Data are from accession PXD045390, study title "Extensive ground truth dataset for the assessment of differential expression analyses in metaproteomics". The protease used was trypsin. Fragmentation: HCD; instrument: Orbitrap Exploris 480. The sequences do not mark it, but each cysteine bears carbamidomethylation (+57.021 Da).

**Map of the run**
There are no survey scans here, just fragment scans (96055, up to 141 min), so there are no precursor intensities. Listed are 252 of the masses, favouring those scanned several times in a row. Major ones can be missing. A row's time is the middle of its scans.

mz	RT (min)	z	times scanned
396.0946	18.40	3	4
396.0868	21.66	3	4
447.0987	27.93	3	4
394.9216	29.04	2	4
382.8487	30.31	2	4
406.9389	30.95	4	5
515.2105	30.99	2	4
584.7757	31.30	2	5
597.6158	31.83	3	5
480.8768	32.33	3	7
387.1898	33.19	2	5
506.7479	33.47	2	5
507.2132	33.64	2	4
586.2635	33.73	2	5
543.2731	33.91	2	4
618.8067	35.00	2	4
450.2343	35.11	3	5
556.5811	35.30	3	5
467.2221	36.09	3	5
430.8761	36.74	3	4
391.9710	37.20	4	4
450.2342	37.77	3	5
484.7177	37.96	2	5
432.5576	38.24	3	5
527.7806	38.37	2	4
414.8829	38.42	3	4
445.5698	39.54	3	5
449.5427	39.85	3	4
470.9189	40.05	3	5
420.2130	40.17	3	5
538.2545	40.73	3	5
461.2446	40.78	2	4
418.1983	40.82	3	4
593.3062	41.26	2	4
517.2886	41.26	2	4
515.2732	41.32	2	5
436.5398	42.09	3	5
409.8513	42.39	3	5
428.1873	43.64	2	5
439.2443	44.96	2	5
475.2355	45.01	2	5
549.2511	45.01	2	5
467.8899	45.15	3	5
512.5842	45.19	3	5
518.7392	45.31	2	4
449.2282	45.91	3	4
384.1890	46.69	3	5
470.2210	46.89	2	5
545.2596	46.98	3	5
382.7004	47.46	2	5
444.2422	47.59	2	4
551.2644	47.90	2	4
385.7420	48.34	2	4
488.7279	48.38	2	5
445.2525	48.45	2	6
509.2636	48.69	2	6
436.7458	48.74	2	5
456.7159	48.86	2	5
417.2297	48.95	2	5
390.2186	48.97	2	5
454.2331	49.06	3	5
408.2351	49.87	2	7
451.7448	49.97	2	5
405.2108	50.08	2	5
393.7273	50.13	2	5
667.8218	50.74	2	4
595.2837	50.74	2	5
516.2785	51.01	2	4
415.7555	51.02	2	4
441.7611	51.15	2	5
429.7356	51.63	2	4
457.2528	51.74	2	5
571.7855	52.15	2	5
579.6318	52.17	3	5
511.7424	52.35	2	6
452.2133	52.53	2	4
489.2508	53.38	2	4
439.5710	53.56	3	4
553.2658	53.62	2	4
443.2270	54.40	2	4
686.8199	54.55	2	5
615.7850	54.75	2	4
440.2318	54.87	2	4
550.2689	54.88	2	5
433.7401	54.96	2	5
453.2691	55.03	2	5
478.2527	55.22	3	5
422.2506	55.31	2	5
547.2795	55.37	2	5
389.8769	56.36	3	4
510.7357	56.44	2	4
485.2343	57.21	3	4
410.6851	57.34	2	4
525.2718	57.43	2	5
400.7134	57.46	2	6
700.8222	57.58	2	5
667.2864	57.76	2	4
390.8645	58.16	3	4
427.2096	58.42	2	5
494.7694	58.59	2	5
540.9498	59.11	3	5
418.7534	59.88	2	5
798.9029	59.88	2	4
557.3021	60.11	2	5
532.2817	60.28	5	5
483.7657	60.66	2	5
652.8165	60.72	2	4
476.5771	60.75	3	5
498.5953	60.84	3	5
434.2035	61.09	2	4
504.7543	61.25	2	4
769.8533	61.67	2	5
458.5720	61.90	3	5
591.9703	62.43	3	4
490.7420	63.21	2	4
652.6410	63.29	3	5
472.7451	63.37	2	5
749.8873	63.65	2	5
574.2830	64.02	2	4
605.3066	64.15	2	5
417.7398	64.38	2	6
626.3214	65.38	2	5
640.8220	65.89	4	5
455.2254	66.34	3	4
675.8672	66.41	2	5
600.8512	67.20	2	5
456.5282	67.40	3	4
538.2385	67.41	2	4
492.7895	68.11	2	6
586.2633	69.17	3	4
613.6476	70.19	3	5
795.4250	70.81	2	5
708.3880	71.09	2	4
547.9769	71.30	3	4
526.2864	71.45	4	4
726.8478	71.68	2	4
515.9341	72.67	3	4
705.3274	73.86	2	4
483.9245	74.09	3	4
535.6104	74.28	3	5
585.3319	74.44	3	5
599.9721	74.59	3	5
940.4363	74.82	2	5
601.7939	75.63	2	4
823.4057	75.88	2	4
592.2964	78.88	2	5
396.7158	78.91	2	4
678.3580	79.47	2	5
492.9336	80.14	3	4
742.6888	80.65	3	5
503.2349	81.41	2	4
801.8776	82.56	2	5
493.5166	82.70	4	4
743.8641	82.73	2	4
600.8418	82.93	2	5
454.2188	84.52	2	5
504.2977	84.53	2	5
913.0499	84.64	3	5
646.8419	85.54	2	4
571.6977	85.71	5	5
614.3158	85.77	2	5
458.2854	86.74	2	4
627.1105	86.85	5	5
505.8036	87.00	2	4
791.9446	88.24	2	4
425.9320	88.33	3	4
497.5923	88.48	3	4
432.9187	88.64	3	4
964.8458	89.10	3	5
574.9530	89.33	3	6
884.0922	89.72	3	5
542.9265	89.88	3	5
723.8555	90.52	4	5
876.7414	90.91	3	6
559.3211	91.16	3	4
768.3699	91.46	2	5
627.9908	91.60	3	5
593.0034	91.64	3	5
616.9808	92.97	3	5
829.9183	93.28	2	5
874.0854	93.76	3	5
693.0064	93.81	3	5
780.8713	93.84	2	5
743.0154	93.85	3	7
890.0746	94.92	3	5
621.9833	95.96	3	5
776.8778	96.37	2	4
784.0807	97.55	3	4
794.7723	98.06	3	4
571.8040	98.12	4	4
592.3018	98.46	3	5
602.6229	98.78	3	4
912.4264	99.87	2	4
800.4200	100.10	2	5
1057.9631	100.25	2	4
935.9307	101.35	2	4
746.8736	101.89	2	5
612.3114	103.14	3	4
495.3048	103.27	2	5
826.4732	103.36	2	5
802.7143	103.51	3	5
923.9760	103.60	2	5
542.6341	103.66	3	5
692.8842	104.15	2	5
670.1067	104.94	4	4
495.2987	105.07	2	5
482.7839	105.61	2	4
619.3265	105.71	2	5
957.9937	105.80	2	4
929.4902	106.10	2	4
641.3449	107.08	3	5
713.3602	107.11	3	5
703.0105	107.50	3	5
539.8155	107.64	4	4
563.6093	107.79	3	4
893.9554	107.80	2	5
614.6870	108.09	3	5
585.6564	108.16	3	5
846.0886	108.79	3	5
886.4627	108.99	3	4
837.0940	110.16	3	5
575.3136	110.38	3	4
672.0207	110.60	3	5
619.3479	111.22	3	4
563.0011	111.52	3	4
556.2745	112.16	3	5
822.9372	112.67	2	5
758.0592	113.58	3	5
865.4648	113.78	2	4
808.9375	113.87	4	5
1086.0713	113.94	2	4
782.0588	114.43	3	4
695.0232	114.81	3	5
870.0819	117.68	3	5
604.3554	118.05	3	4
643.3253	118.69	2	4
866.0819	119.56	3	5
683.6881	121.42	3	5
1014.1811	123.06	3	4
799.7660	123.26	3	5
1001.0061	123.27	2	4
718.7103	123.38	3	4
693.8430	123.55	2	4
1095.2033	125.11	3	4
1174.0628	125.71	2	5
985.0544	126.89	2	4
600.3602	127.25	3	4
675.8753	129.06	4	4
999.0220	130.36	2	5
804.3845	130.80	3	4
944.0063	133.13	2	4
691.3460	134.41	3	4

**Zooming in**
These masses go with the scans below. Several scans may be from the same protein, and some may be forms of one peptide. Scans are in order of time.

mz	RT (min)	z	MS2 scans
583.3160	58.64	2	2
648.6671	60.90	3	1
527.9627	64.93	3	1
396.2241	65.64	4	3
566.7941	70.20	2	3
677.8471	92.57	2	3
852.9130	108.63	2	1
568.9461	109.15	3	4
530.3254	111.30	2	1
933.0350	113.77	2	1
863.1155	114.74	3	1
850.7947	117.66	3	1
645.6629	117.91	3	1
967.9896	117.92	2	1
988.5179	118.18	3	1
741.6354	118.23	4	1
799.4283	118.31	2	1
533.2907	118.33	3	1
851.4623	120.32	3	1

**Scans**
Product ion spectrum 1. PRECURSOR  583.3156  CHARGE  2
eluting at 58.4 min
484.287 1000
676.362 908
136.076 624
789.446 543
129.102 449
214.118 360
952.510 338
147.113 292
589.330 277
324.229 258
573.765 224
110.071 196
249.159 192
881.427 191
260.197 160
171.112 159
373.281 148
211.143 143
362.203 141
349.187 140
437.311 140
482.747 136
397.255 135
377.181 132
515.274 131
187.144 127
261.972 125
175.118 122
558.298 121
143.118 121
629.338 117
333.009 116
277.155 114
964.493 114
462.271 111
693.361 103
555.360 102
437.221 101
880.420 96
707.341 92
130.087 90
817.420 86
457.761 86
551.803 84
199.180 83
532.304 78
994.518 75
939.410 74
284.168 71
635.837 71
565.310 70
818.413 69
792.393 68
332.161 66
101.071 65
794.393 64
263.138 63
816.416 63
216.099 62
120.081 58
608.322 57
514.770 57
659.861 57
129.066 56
Ion assignments: Q immonium (101.071) | y1-H2O (129.102) | y1-NH3 (130.087) | Y immonium (136.076) | y1 (147.113) | b3 (214.118) | a4 (349.187) | y3 (362.203) | b4 (377.181) | y5 (532.304) | y6 (589.330) | y7 (676.362) | y8 (789.446) | y9 (952.510)
Top hit: GGVYLSGGISQK (very high, 99%)
From: Glucokinase (glk, Q1MMY1, Rhizobium johnstonii)

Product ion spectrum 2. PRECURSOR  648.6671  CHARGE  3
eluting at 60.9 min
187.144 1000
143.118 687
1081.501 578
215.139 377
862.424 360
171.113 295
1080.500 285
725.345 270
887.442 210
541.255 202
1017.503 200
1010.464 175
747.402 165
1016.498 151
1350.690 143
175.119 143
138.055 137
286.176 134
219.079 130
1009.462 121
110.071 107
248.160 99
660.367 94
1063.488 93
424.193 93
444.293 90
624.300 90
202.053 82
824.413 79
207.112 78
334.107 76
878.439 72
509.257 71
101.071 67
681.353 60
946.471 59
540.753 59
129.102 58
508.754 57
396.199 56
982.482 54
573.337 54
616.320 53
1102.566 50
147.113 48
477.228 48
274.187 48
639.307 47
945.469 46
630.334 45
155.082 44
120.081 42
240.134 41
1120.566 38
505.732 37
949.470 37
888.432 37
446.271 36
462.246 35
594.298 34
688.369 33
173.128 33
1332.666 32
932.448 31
Ion assignments: Q immonium (101.071) | H immonium (110.071) | F immonium (120.081) | y1-H2O (129.102) | a2 (143.118) | y1 (147.113) | b2 (171.113) | y2 (248.160) | internal TGQH (424.193) | y4 (477.228) | b6 (594.298) | y5 (624.300) | y6 (725.345) | y7 (824.413) | y17-H2O++ (878.439) | y17++ (887.442) | b10-NH3 (945.469) | y9 (982.482) | b12-H2O (1102.566) | b12 (1120.566) | y13-H2O (1332.666) | y13 (1350.690)
Top hit: AVTGQHPLSAGTVTFNDTK (very high, 99%)
From: ATP-binding component of ABC transporter (RL3737, Q1MCV3, Rhizobium johnstonii)

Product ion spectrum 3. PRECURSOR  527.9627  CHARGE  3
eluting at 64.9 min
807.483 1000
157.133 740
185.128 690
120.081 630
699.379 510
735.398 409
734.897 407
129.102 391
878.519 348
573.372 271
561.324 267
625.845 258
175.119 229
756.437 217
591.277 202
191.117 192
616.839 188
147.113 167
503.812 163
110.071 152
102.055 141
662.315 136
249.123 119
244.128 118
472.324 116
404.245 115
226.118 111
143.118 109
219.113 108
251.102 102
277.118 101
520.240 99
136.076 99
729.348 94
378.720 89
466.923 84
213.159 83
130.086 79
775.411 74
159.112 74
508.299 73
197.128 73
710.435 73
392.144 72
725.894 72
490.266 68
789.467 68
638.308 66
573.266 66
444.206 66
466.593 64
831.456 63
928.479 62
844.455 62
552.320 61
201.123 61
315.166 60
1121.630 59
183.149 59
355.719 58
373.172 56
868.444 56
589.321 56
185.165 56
Ion assignments: E immonium (102.055) | H immonium (110.071) | F immonium (120.081) | a2 (157.133) | y1 (175.119) | b2 (185.128) | internal AF-CO (191.117) | internal AF (219.113) | internal DK (244.128) | internal FE-CO (249.123) | internal FE (277.118) | internal DKA (315.166) | y6++ (355.719) | internal EDK (373.172) | internal FED (392.144) | y7++ (404.245) | internal EDKA (444.206) | y4 (472.324) | y13+++ (490.266) | y9++ (503.812) | internal FEDK (520.240) | y10-H2O++ (552.320) | y10++ (561.324) | y5 (573.372) | y11-H2O++ (616.839) | y11++ (625.845) | y12++ (699.379) | y6 (710.435) | y13-H2O++ (725.894) | y13++ (734.897) | y13++ 13C (735.398) | y7-H2O (789.467) | y7 (807.483) | y8 (878.519)
Top hit: IAFEDKAPHTALLR (moderate, 65%); LAFEDKAPHTALLR (very low, 30%)
From: Glucokinase (glk, Q1MMY1, Rhizobium johnstonii)

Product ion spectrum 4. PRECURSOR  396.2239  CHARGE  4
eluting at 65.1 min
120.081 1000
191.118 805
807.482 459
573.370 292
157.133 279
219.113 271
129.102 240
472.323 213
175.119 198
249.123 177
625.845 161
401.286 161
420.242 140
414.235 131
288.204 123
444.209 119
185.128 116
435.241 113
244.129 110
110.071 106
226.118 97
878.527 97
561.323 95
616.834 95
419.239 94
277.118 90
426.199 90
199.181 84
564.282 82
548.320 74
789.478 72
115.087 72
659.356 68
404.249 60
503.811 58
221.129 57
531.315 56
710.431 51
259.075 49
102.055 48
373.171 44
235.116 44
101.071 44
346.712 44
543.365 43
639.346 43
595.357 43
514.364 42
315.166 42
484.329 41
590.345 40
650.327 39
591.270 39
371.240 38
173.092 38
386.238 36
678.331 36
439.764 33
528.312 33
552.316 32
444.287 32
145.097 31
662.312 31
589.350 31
Ion assignments: E immonium (102.055) | H immonium (110.071) | F immonium (120.081) | internal TA-CO (145.097) | a2 (157.133) | internal TA (173.092) | y1 (175.119) | b2 (185.128) | internal AF-CO (191.118) | internal AF (219.113) | internal DK (244.129) | internal FE-CO (249.123) | internal FE (277.118) | y2 (288.204) | internal DKA (315.166) | y6-H2O++ (346.712) | internal EDK (373.171) | y3 (401.286) | y7++ (404.249) | y8++ (439.764) | internal EDKA (444.209) | y4 (472.323) | y9++ (503.811) | y10-H2O++ (552.316) | y10++ (561.323) | y5 (573.370) | y11-H2O++ (616.834) | y11++ (625.845) | y6 (710.431) | y7-H2O (789.478) | y7 (807.482) | y8 (878.527)
Top hit: IAFEDKAPHTALLR (moderate, 65%); LAFEDKAPHTALLR (very low, 30%)
From: Glucokinase (glk, Q1MMY1, Rhizobium johnstonii)

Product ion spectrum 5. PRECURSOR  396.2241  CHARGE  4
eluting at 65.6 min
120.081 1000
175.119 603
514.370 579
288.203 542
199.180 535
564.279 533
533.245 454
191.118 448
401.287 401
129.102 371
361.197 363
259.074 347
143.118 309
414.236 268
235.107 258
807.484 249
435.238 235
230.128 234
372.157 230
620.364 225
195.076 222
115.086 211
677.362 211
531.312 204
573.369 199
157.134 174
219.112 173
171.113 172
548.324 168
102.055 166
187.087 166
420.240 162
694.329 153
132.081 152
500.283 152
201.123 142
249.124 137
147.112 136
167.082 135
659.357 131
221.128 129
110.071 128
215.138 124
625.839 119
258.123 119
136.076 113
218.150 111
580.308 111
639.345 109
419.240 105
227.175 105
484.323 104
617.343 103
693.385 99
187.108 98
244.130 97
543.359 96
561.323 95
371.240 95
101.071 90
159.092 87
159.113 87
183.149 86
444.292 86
Ion assignments: E immonium (102.055) | H immonium (110.071) | F immonium (120.081) | a2 (157.134) | y1 (175.119) | y2 (288.203) | y3 (401.287) | y10++ (561.323) | y5 (573.369) | y7 (807.484)
Top hit: IAFEDKAPHTALLR (moderate, 65%); LAFEDKAPHTALLR (very low, 30%)
From: Glucokinase (glk, Q1MMY1, Rhizobium johnstonii)

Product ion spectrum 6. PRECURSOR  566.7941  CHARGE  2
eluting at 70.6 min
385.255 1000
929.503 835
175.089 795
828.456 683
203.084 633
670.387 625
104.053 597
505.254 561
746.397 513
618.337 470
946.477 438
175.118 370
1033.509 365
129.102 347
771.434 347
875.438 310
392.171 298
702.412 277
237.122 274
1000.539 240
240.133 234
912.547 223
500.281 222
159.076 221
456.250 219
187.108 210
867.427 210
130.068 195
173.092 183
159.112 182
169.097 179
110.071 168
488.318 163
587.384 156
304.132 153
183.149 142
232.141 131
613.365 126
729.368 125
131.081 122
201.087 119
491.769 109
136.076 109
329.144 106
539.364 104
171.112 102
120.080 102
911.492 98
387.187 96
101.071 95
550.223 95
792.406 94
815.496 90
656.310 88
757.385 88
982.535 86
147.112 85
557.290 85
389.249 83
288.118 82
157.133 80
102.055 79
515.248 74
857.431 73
Ion assignments: Q immonium (101.071) | E immonium (102.055) | a2 (159.112) | b2-H2O (169.097) | y1 (175.118) | b2 (187.108) | y2 (232.141) | b3-H2O (240.133) | internal SAE (288.118) | internal AEQ (329.144) | b4 (387.187) | y3 (392.171) | y4 (505.254) | b5 (515.248) | y5 (618.337) | y6-NH3 (729.368) | y6 (746.397) | y7-H2O (857.431) | y7 (875.438) | y8 (946.477) | y9 (1033.509)
Top hit: VSAEQILCGR (very high, 99%)
From: Glucokinase (glk, Q1MMY1, Rhizobium johnstonii)
Probably mixed in: LGAHNYKPLDVVLTR, 3+, precursor 565.99. Ions: b2 (171.112) | y3 (389.249) | y4 (488.318) | y5 (587.384) | b6 (656.310) | y6 (702.412) | y7 (815.496) | y8 (912.547)

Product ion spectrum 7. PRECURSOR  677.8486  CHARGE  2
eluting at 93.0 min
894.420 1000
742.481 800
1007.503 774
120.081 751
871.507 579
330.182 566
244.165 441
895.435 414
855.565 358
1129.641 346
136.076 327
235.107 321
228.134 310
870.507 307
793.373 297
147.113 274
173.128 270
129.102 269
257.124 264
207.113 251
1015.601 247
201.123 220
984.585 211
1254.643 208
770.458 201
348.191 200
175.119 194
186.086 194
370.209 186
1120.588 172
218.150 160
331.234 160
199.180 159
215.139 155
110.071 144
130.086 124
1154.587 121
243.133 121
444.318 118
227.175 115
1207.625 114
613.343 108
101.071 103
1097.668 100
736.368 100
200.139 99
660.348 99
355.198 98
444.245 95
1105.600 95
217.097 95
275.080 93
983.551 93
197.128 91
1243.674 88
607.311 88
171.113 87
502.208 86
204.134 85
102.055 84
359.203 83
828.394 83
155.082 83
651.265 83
Ion assignments: E immonium (102.055) | F immonium (120.081) | y1-H2O (129.102) | y1-NH3 (130.086) | Y immonium (136.076) | y1 (147.113) | internal SI-CO (173.128) | internal LT-H2O (197.128) | internal IL-CO (199.180) | internal SI (201.123) | a2 (207.113) | internal LT (215.139) | b2-H2O (217.097) | internal IL (227.175) | b2 (235.107) | y2 (244.165) | b3-H2O (330.182) | b3 (348.191) | y3-H2O (355.198) | y4 (444.245) | y5 (607.311) | y7 (793.373) | y8 (894.420) | y9 (1007.503) | y10 (1120.588) | y11 (1207.625)
Top hit: FSILTDAYAEPK (very high, 99%)
From: Glucokinase (glk, Q1MMY1, Rhizobium johnstonii)

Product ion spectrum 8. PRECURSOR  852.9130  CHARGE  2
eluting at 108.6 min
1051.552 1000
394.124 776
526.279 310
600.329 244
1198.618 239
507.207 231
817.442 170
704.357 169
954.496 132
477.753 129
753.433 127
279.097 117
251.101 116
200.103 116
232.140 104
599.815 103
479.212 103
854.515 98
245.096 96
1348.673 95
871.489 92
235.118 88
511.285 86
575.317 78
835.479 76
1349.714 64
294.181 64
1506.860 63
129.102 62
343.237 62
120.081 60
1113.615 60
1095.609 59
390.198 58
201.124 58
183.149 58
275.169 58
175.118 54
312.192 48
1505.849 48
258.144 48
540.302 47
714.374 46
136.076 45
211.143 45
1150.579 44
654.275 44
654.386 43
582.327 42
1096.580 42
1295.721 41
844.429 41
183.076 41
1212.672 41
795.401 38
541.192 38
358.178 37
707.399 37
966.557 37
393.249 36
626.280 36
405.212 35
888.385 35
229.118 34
Ion assignments: F immonium (120.081) | Y immonium (136.076) | y1 (175.118) | internal DI-CO (201.124) | internal DI (229.118) | y2 (232.140) | internal PH (235.118) | a2 (251.101) | b2 (279.097) | b3 (394.124) | y8++ (477.753) | a4 (479.212) | b4 (507.207) | y9++ (526.279) | y5 (575.317) | y10++ (599.815) | a5 (626.280) | b5 (654.275) | y6 (704.357) | y13++ (795.401) | y7 (817.442) | b7 (888.385) | y8 (954.496) | y9 (1051.552) | y10 (1198.618)
Top hit: DYDIFPHIETIEGR (very high, 99%)
From: Glucokinase (glk, Q1MMY1, Rhizobium johnstonii)

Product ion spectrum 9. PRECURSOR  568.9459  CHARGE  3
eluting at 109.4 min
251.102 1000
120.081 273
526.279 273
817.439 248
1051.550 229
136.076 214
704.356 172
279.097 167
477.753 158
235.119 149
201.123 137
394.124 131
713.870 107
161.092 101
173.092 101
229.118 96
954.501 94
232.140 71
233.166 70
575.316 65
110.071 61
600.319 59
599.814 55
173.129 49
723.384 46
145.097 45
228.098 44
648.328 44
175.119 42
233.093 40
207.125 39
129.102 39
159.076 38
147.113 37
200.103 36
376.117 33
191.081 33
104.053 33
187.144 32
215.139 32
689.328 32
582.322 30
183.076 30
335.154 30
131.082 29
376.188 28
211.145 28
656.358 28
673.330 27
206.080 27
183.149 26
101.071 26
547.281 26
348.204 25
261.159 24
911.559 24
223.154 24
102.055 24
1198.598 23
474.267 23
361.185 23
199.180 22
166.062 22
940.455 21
Same neutral mass as scan 8, at another charge. Shared peaks include that scan's y5, y6, y7, y8, y8++, y9, y9++ and y10++.
Ion assignments: E immonium (102.055) | H immonium (110.071) | F immonium (120.081) | Y immonium (136.076) | y1 (175.119) | internal TI-CO (187.144) | internal DI-CO (201.123) | internal PH-CO (207.125) | internal TI (215.139) | internal DI (229.118) | y2 (232.140) | internal IF-CO (233.166) | internal PH (235.119) | a2 (251.102) | internal IF (261.159) | b2 (279.097) | internal PHI (348.204) | y3 (361.185) | b3-H2O (376.117) | internal DIF (376.188) | b3 (394.124) | y4 (474.267) | y8++ (477.753) | y9++ (526.279) | y5 (575.316) | y10++ (599.814) | y10++ 13C (600.319) | y11++ (656.358) | y6 (704.356) | y12++ (713.870) | y7 (817.439) | y8 (954.501) | y9 (1051.550)
Top hit: DYDIFPHIETIEGR (very high, 99%)
From: Glucokinase (glk, Q1MMY1, Rhizobium johnstonii)

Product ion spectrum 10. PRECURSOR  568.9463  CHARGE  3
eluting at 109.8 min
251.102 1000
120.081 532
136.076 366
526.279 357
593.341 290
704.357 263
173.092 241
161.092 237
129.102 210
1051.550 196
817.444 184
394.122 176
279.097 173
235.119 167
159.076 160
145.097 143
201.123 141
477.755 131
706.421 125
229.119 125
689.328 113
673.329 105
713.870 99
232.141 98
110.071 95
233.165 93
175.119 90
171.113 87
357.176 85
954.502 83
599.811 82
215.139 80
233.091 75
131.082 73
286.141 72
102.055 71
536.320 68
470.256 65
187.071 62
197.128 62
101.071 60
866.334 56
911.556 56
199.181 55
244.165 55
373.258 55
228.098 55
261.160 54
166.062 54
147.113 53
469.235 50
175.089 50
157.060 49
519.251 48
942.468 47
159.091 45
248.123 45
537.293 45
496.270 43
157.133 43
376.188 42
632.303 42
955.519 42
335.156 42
Same precursor as scan 9 and at about the same time. Recurring here: that scan's y6, y7, y8, y8++, y9, y9++, y10++ and y12++.
Ion assignments: E immonium (102.055) | H immonium (110.071) | F immonium (120.081) | Y immonium (136.076) | internal EG-CO (159.076) | y1 (175.119) | internal EG (187.071) | internal TI-H2O (197.128) | internal DI-CO (201.123) | internal TI (215.139) | internal DI (229.119) | y2 (232.141) | internal IF-CO (233.165) | internal PH (235.119) | a2 (251.102) | internal IF (261.160) | b2 (279.097) | internal DIF (376.188) | b3 (394.122) | y8-NH3++ (469.235) | y8++ (477.755) | y9++ (526.279) | y10++ (599.811) | y6 (704.357) | y12++ (713.870) | y7 (817.444) | y8 (954.502) | y9 (1051.550)
Top hit: DYDIFPHIETIEGR (very high, 99%)
From: Glucokinase (glk, Q1MMY1, Rhizobium johnstonii)

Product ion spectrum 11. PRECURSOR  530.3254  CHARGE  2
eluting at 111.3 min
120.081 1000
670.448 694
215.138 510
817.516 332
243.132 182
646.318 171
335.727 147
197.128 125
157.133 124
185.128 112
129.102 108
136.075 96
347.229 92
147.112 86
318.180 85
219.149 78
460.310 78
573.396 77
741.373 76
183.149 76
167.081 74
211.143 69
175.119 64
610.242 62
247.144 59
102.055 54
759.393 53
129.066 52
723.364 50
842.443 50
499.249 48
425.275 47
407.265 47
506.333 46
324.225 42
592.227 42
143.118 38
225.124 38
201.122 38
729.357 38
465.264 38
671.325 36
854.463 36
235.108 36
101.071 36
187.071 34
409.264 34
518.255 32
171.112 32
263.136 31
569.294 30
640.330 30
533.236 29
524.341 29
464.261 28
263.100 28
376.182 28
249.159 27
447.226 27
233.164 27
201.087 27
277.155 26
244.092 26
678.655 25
Ion assignments: a1 (102.055) | F immonium (120.081) | y1-H2O (129.102) | y1 (147.112) | internal PL-CO (183.149) | internal TV (201.122) | internal PL (211.143) | a2 (215.138) | b2-H2O (225.124) | b2 (243.132) | internal PLL (324.225) | y6++ (335.727) | y3 (347.229) | y7++ (409.264) | internal PLLT (425.275) | y4 (460.310) | internal PLLTV (524.341) | y5 (573.396) | y6 (670.448) | y7 (817.516)
Top hit: EIFPLLTVK (very high, 99%)
From: ATP-binding component of ABC transporter (RL3737, Q1MCV3, Rhizobium johnstonii)

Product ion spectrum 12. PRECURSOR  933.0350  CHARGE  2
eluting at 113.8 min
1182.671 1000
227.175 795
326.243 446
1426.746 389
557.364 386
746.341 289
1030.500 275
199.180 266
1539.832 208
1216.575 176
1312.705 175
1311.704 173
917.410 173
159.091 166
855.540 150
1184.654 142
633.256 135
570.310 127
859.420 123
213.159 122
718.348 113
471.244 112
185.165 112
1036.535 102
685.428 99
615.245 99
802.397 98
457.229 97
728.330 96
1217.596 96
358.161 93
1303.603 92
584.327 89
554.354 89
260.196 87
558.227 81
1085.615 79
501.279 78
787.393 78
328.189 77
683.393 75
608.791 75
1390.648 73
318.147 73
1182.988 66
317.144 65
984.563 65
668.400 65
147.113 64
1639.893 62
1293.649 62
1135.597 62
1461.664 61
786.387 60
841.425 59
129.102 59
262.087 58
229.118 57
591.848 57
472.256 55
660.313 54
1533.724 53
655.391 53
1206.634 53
Ion assignments: y1-H2O (129.102) | y1 (147.113) | internal LV-CO (185.165) | a2 (199.180) | internal LV (213.159) | b2 (227.175) | internal LD (229.118) | y2 (260.196) | b3 (326.243) | internal LDE (358.161) | internal VLDE (457.229) | b5 (554.354) | y5 (557.364) | y11++ (591.848) | y6-NH3 (668.400) | b6 (683.393) | y6 (685.428) | y8 (855.540) | y9 (984.563) | y10 (1085.615) | y11 (1182.671) | y12 (1311.704) | y12 13C (1312.705) | y13 (1426.746) | y14 (1539.832)
Top hit: ILVLDEPTEGIQPSIIK (very high, 99%)
From: ATP-binding component of ABC transporter (RL3737, Q1MCV3, Rhizobium johnstonii)

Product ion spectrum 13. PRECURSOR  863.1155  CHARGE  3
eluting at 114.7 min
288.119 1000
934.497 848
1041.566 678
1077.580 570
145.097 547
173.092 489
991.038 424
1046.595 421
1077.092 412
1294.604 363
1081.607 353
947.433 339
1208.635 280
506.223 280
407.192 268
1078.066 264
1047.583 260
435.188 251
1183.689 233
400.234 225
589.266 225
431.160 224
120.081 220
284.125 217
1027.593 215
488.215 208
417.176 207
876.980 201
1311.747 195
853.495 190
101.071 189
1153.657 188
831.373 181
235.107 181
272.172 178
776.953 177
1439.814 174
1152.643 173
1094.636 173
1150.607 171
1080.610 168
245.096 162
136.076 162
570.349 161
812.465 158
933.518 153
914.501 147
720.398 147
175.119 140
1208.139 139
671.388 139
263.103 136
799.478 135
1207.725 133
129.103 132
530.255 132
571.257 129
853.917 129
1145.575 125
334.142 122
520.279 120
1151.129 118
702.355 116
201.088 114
Ion assignments: Q immonium (101.071) | F immonium (120.081) | a2 (145.097) | b2 (173.092) | y1 (175.119) | internal EA (201.088) | internal DF-CO (235.107) | internal DF (263.103) | y2 (272.172) | b3 (288.119) | internal ADF (334.142) | y3 (400.234) | a4 (407.192) | b4-H2O (417.176) | b4 (435.188) | b5-H2O (488.215) | b5 (506.223) | b6-H2O (589.266) | y6 (671.388) | b7-H2O (702.355) | y13++ (720.398) | y14++ (776.953) | y7 (799.478) | y15++ (812.465) | y16++ (876.980) | y8 (914.501) | y17++ (934.497) | y18++ (991.038) | y9 (1027.593) | y19++ (1041.566) | y20++ (1077.092) | y21++ (1150.607) | y11 (1183.689) | y22++ (1208.139) | y22++ 13C (1208.635) | y12 (1311.747) | y13 (1439.814)
Top hit: TADFATIDEAIQQGVLDKTAVQPR (very high, 99%)
From: Glucokinase (glk, Q1MMY1, Rhizobium johnstonii)

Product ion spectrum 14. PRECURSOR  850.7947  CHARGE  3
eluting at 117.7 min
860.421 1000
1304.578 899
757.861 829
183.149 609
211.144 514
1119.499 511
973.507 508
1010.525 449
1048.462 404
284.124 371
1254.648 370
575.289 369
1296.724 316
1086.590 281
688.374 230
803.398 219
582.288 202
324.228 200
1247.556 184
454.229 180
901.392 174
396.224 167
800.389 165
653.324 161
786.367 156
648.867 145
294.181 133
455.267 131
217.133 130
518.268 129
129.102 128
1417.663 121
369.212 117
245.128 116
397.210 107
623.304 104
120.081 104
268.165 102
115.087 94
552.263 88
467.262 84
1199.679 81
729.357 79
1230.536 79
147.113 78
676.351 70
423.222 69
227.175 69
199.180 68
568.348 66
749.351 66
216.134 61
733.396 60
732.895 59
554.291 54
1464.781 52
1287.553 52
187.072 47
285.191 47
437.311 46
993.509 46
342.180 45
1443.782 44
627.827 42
Ion assignments: F immonium (120.081) | internal PL-CO (183.149) | internal IL-CO (199.180) | internal PL (211.144) | b2 (216.134) | internal PF-CO (217.133) | internal IL (227.175) | internal PF (245.128) | a3 (285.191) | internal PIL (324.228) | internal PFP (342.180) | internal PILI (437.311) | internal PLPF (455.267) | y5 (518.268) | b11++ (554.291) | internal PFPIL (568.348) | y6 (575.289) | b12++ (627.827) | y13++ (648.867) | b13++ (676.351) | y7 (688.374) | b7 (729.357) | b14++ (732.895) | b14++ 13C (733.396) | y8-NH3 (786.367) | b8 (800.389) | y8 (803.398) | y9 (860.421) | y10 (973.507) | b10 (1010.525) | y11 (1086.590) | y12 (1199.679) | b12 (1254.648) | y13 (1296.724) | y14 (1443.782) | b14 (1464.781)
Top hit: SKPNNSTAPLPFPILIGDIGGTNAR (very high, 99%)
From: Glucokinase (glk, Q1MMY1, Rhizobium johnstonii)
Probably mixed in: ADPLGQAFDYAEEFK, 2+, precursor 850.90. Ions: y1 (147.113) | b2 (187.072) | b3 (284.124) | y2 (294.181) | b4 (397.210) | y3 (423.222) | b5 (454.229) | y4 (552.263) | b6 (582.288) | y5 (623.304) | b7 (653.324) | y7 (901.392) | y8 (1048.462) | y9 (1119.499) | y10 (1247.556) | y11 (1304.578) | y12 (1417.663)

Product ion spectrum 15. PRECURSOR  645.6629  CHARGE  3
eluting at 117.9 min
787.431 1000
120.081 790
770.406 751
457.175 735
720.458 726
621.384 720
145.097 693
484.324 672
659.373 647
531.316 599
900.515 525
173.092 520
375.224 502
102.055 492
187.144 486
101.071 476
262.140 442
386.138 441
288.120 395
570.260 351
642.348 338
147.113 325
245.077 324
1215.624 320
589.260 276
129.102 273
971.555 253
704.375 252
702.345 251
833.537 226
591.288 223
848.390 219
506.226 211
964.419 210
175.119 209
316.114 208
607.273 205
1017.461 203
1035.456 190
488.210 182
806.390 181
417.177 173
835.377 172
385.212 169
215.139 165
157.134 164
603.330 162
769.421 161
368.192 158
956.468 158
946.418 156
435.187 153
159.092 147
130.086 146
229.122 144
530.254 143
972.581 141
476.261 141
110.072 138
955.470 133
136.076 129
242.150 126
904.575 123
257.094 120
Compared with scan 13, the neutral mass is about 652.36 Da lighter. Recurring here: scan 13's b2, b3, b4 and b5. Shifted by that mass: scan 13's y8 to 262.140 (y2 here).
Ion assignments: Q immonium (101.071) | E immonium (102.055) | F immonium (120.081) | y1-H2O (129.102) | y1-NH3 (130.086) | a2 (145.097) | y1 (147.113) | b2 (173.092) | internal TI-CO (187.144) | internal TI (215.139) | internal IQ (242.150) | internal DE (245.077) | y2 (262.140) | b3 (288.120) | internal DEA (316.114) | y3 (375.224) | y7-H2O++ (385.212) | b4-H2O (417.177) | b4 (435.187) | b5-H2O (488.210) | b5 (506.226) | y5 (531.316) | b6-H2O (589.260) | b6 (607.273) | y6-NH3 (642.348) | y6 (659.373) | b7-H2O (702.345) | y7-H2O (769.421) | y7-NH3 (770.406) | y7 (787.431) | b8 (835.377) | y8 (900.515) | b9-H2O (946.418) | b9 (964.419) | y9 (971.555) | b10-H2O (1017.461) | b10 (1035.456) | y11 (1215.624)
Top hit: TADFATIDEAIQQGVLDK (very high, 99%)
From: Glucokinase (glk, Q1MMY1, Rhizobium johnstonii)

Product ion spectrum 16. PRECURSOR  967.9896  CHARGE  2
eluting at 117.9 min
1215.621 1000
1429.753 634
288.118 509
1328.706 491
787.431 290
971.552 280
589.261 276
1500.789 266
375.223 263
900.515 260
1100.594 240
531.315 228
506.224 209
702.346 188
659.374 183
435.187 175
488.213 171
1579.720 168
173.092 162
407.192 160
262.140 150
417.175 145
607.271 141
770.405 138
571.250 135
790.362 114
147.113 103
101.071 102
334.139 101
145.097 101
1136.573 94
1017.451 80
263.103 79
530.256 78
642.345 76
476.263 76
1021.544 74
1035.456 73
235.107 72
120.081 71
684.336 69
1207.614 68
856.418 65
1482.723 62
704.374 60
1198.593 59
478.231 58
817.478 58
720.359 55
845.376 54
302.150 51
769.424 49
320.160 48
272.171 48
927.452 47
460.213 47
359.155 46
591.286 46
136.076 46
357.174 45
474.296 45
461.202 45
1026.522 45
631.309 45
Same neutral mass as scan 15, in a different charge state and at about the same time. Recurring here: scan 15's y2, y3, y5, y6, y7, y8, y9 and y11.
Ion assignments: Q immonium (101.071) | F immonium (120.081) | a2 (145.097) | y1 (147.113) | b2 (173.092) | internal DF-CO (235.107) | y2 (262.140) | internal DF (263.103) | b3 (288.118) | internal FAT-H2O (302.150) | internal FAT (320.160) | internal ADF (334.139) | y3 (375.223) | a4 (407.192) | b4-H2O (417.175) | b4 (435.187) | y4 (474.296) | a5 (478.231) | b5-H2O (488.213) | b5 (506.224) | y5 (531.315) | b6-H2O (589.261) | b6 (607.271) | y6-NH3 (642.345) | y6 (659.374) | b7-H2O (702.346) | b7 (720.359) | y7-H2O (769.424) | y7-NH3 (770.405) | y7 (787.431) | y8 (900.515) | y9 (971.552) | b10-H2O (1017.451) | b10 (1035.456) | y10 (1100.594) | y11-NH3 (1198.593) | y11 (1215.621) | y12 (1328.706) | y13 (1429.753) | y14 (1500.789)
Top hit: TADFATIDEAIQQGVLDK (very high, 99%)
From: Glucokinase (glk, Q1MMY1, Rhizobium johnstonii)

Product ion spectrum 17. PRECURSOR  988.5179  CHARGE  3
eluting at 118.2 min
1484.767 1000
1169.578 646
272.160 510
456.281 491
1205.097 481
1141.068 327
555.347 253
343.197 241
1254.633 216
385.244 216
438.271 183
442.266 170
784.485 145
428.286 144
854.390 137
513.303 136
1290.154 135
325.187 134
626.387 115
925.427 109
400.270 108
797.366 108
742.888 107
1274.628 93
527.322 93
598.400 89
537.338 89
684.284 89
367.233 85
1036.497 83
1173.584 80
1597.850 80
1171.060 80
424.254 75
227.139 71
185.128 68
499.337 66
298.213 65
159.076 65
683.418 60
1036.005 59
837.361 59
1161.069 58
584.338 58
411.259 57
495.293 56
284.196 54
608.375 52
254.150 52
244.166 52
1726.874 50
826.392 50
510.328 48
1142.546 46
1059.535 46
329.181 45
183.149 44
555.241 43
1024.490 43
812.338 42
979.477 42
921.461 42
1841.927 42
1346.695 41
Ion assignments: b2 (159.076) | internal AI (185.128) | y2-NH3 (227.139) | y2 (244.166) | b3-H2O (254.150) | b3 (272.160) | internal LAV (284.196) | internal AIL (298.213) | internal PIN (325.187) | internal LTN (329.181) | b4-H2O (367.233) | b4 (385.244) | y3 (400.270) | a5 (428.286) | b5-H2O (438.271) | b5 (456.281) | y4 (499.337) | b6-H2O (537.338) | internal PINDD (555.241) | b6 (555.347) | y5 (598.400) | b7-H2O (608.375) | b7 (626.387) | b8 (683.418) | internal PINDDE (684.284) | y12++ (742.888) | y6 (784.485) | y15++ (921.461) | y17++ (1036.005) | y17++ 13C (1036.497) | y8 (1059.535) | y19++ (1141.068) | y20-NH3++ (1161.069) | y20++ (1169.578) | y9 (1173.584) | y21++ (1205.097) | y22++ (1254.633) | y10 (1274.628) | y23++ (1290.154) | y24++ (1346.695) | y12 (1484.767) | y13 (1597.850) | y14 (1726.874) | y15 (1841.927)
Top hit: SAILAVAGPINDDEIPLTNCDWVVRPK (very high, 99%)
From: Glucokinase (glk, Q1MMY1, Rhizobium johnstonii)

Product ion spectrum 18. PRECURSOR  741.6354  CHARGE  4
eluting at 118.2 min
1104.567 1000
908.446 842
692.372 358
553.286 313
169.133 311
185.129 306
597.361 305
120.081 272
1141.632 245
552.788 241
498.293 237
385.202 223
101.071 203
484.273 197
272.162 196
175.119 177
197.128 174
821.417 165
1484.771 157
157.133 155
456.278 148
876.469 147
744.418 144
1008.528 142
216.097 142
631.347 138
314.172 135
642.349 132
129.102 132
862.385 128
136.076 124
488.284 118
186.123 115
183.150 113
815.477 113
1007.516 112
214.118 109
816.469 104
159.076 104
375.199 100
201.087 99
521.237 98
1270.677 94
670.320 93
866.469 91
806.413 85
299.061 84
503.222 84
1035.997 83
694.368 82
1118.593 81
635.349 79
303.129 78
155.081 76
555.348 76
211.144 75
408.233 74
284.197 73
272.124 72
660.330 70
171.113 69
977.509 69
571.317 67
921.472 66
The same neutral mass as scan 17, in a different charge state and at about the same time. Recurring here: that scan's b2, b3, b5, b6, y12, y15++ and y17++.
Ion assignments: y1-H2O (129.102) | b2 (159.076) | b3 (272.162) | b5 (456.278) | b6 (555.348) | y11++ (694.368) | y15++ (921.472) | y17++ (1035.997) | y12 (1484.771)
Top hit: SAILAVAGPINDDEIPLTNCDWVVRPK (high, 90%)
From: Glucokinase (glk, Q1MMY1, Rhizobium johnstonii)
Probably mixed in: IAEALVFASSQPVSEGFLAER, 3+, precursor 741.05. Ions: y1 (175.119) | b2 (185.129) | b3 (314.172) | y3 (375.199) | y4 (488.284) | b5 (498.293) | b6 (597.361) | y5 (635.349) | y6 (692.372) | y7 (821.417) | y8 (908.446) | y9 (1007.516) | y10 (1104.567)

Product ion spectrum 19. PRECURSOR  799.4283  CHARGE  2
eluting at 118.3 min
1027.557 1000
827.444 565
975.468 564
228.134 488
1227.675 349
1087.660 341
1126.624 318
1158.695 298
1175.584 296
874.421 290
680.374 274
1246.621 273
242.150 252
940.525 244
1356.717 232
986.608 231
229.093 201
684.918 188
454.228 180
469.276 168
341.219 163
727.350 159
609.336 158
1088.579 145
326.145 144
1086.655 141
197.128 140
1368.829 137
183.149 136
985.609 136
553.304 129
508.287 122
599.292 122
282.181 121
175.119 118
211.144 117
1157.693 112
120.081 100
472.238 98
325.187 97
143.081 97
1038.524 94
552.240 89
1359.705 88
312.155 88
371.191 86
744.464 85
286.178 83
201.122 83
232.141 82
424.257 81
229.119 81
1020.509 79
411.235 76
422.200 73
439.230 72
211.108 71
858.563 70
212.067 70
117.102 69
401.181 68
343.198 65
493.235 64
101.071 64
Ion assignments: F immonium (120.081) | b2 (143.081) | y1 (175.119) | y2 (232.141) | b3 (242.150) | a4 (343.198) | b4 (371.191) | b5-H2O (454.228) | b5 (472.238) | y4 (508.287) | y5 (609.336) | y6 (680.374) | y7 (827.444) | y8 (940.525) | y9 (1027.557) | y10 (1126.624) | y11 (1227.675) | y12 (1356.717)
Top hit: AAVETVSLFATYLGR (very high, 99%)
From: Glucokinase (glk, Q1MMY1, Rhizobium johnstonii)
Probably mixed in: NNPLATGAIAAALLGTK, 2+, precursor 798.46. Ions: b2 (229.093) | b3 (326.145) | b4 (439.230) | y8 (744.464) | y11 (985.609) | y12 (1086.655) | y13 (1157.693)

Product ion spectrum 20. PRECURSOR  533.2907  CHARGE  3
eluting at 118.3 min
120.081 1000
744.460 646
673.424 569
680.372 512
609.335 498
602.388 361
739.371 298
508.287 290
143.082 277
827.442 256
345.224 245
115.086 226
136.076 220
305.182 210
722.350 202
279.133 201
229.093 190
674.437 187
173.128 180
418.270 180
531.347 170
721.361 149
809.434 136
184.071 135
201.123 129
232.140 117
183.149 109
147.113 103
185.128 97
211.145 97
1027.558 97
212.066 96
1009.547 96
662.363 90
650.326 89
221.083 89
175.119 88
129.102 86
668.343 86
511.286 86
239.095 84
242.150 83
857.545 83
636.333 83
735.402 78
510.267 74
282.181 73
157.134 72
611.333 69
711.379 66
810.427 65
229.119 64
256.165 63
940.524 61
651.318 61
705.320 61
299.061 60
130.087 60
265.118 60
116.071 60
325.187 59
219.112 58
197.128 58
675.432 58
Same neutral mass as scan 19, at another charge and at about the same time. Recurring here: that scan's y1, y2, y4, y5, y6, y7, y8 and y9.
Ion assignments: a2 (115.086) | F immonium (120.081) | Y immonium (136.076) | b2 (143.082) | internal TV-CO (173.128) | y1 (175.119) | internal TV (201.123) | internal FA (219.112) | internal VE (229.119) | y2 (232.140) | b3 (242.150) | internal TY (265.118) | y3 (345.224) | y4 (508.287) | y5 (609.335) | y6-H2O (662.363) | y6 (680.372) | y7-H2O (809.434) | y7 (827.442) | y8 (940.524) | y9-H2O (1009.547) | y9 (1027.558)
Top hit: AAVETVSLFATYLGR (very high, 99%)
From: Glucokinase (glk, Q1MMY1, Rhizobium johnstonii)
Probably mixed in: NNPLATGAIAAALLGTK, 3+, precursor 532.64. Ions: y1 (147.113) | b2 (229.093) | y3 (305.182) | b5 (510.267) | y5 (531.347) | y6 (602.388) | y7 (673.424) | b8 (739.371) | y8 (744.460) | y9 (857.545)

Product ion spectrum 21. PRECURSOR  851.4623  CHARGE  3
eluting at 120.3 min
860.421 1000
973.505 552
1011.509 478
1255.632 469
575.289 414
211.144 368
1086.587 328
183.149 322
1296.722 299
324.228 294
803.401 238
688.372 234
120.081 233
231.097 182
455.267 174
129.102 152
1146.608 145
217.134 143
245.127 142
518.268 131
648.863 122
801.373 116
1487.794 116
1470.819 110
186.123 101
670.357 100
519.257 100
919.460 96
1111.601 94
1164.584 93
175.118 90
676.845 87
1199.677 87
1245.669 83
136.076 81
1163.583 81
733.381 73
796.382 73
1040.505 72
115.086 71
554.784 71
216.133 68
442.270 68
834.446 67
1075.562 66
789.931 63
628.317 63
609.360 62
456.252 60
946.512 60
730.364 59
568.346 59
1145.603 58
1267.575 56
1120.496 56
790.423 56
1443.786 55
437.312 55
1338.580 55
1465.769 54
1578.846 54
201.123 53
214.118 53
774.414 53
Ion assignments: F immonium (120.081) | y1 (175.118) | internal PL-CO (183.149) | internal PL (211.144) | b4++ (214.118) | b2 (216.133) | internal PF-CO (217.134) | internal PF (245.127) | internal PIL (324.228) | internal PILI (437.312) | internal PLPF (455.267) | y5 (518.268) | b11++ (554.784) | internal PFPIL (568.346) | y6 (575.289) | internal PILIGD (609.360) | b12++ (628.317) | y13++ (648.863) | y7-H2O (670.357) | b13++ (676.845) | y7 (688.372) | b14++ (733.381) | b15++ (789.931) | b8 (801.373) | y8 (803.401) | y9 (860.421) | y10 (973.505) | b10 (1011.509) | y11 (1086.587) | y12 (1199.677) | b12 (1255.632) | y13 (1296.722) | y14 (1443.786) | b14 (1465.769) | b15 (1578.846)
Top hit: SKPNN(+0.98)STAPLPFPILIGDIGGTNAR via the M+1 peak (low, 45%); SKPN(+0.98)NSTAPLPFPILIGDIGGTNAR via the M+1 peak (low, 40%)
From: Glucokinase (glk, Q1MMY1, Rhizobium johnstonii)

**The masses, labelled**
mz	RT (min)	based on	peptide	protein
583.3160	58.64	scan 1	GGVYLSGGISQK	glk
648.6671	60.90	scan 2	AVTGQHPLSAGTVTFNDTK	ATP-binding component of ABC transporter (Q1MCV3)
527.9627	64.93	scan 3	IAFEDKAPHTALLR (I or L uncertain)	glk
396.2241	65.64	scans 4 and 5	IAFEDKAPHTALLR (I or L uncertain)	glk
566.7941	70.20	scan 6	VSAEQILCGR	glk
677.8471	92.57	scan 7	FSILTDAYAEPK	glk
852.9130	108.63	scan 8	DYDIFPHIETIEGR	glk
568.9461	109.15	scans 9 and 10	DYDIFPHIETIEGR	glk
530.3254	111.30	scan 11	EIFPLLTVK	ATP-binding component of ABC transporter (Q1MCV3)
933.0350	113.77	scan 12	ILVLDEPTEGIQPSIIK	ATP-binding component of ABC transporter (Q1MCV3)
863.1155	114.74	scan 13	TADFATIDEAIQQGVLDKTAVQPR	glk
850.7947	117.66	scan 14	SKPNNSTAPLPFPILIGDIGGTNAR	glk
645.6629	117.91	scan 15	TADFATIDEAIQQGVLDK	glk
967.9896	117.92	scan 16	TADFATIDEAIQQGVLDK	glk
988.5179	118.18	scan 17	SAILAVAGPINDDEIPLTNCDWVVRPK	glk
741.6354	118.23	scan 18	SAILAVAGPINDDEIPLTNCDWVVRPK	glk
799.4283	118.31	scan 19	AAVETVSLFATYLGR	glk
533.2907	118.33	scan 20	AAVETVSLFATYLGR	glk
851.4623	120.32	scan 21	SKPNN(+0.98)STAPLPFPILIGDIGGTNAR via the M+1 peak (uncertain)	glk

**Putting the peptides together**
- Scans 1, 3, 4, 5, 6, 7, 8, 9, 10, 13, 14, 15, 16, 17, 18, 19, 20 and 21: 10 peptides of Glucokinase (glk, Q1MMY1, Rhizobium johnstonii). These scans cover residues 2-38, 45-95, 181-204, 240-254, 267-278 and 290-303 of its 341 residues.
- Scans 2, 11 and 12: 3 peptides of ATP-binding component of ABC transporter (RL3737, Q1MCV3, Rhizobium johnstonii). These scans cover residues 46-64, 86-94 and 153-169 of its 231 residues.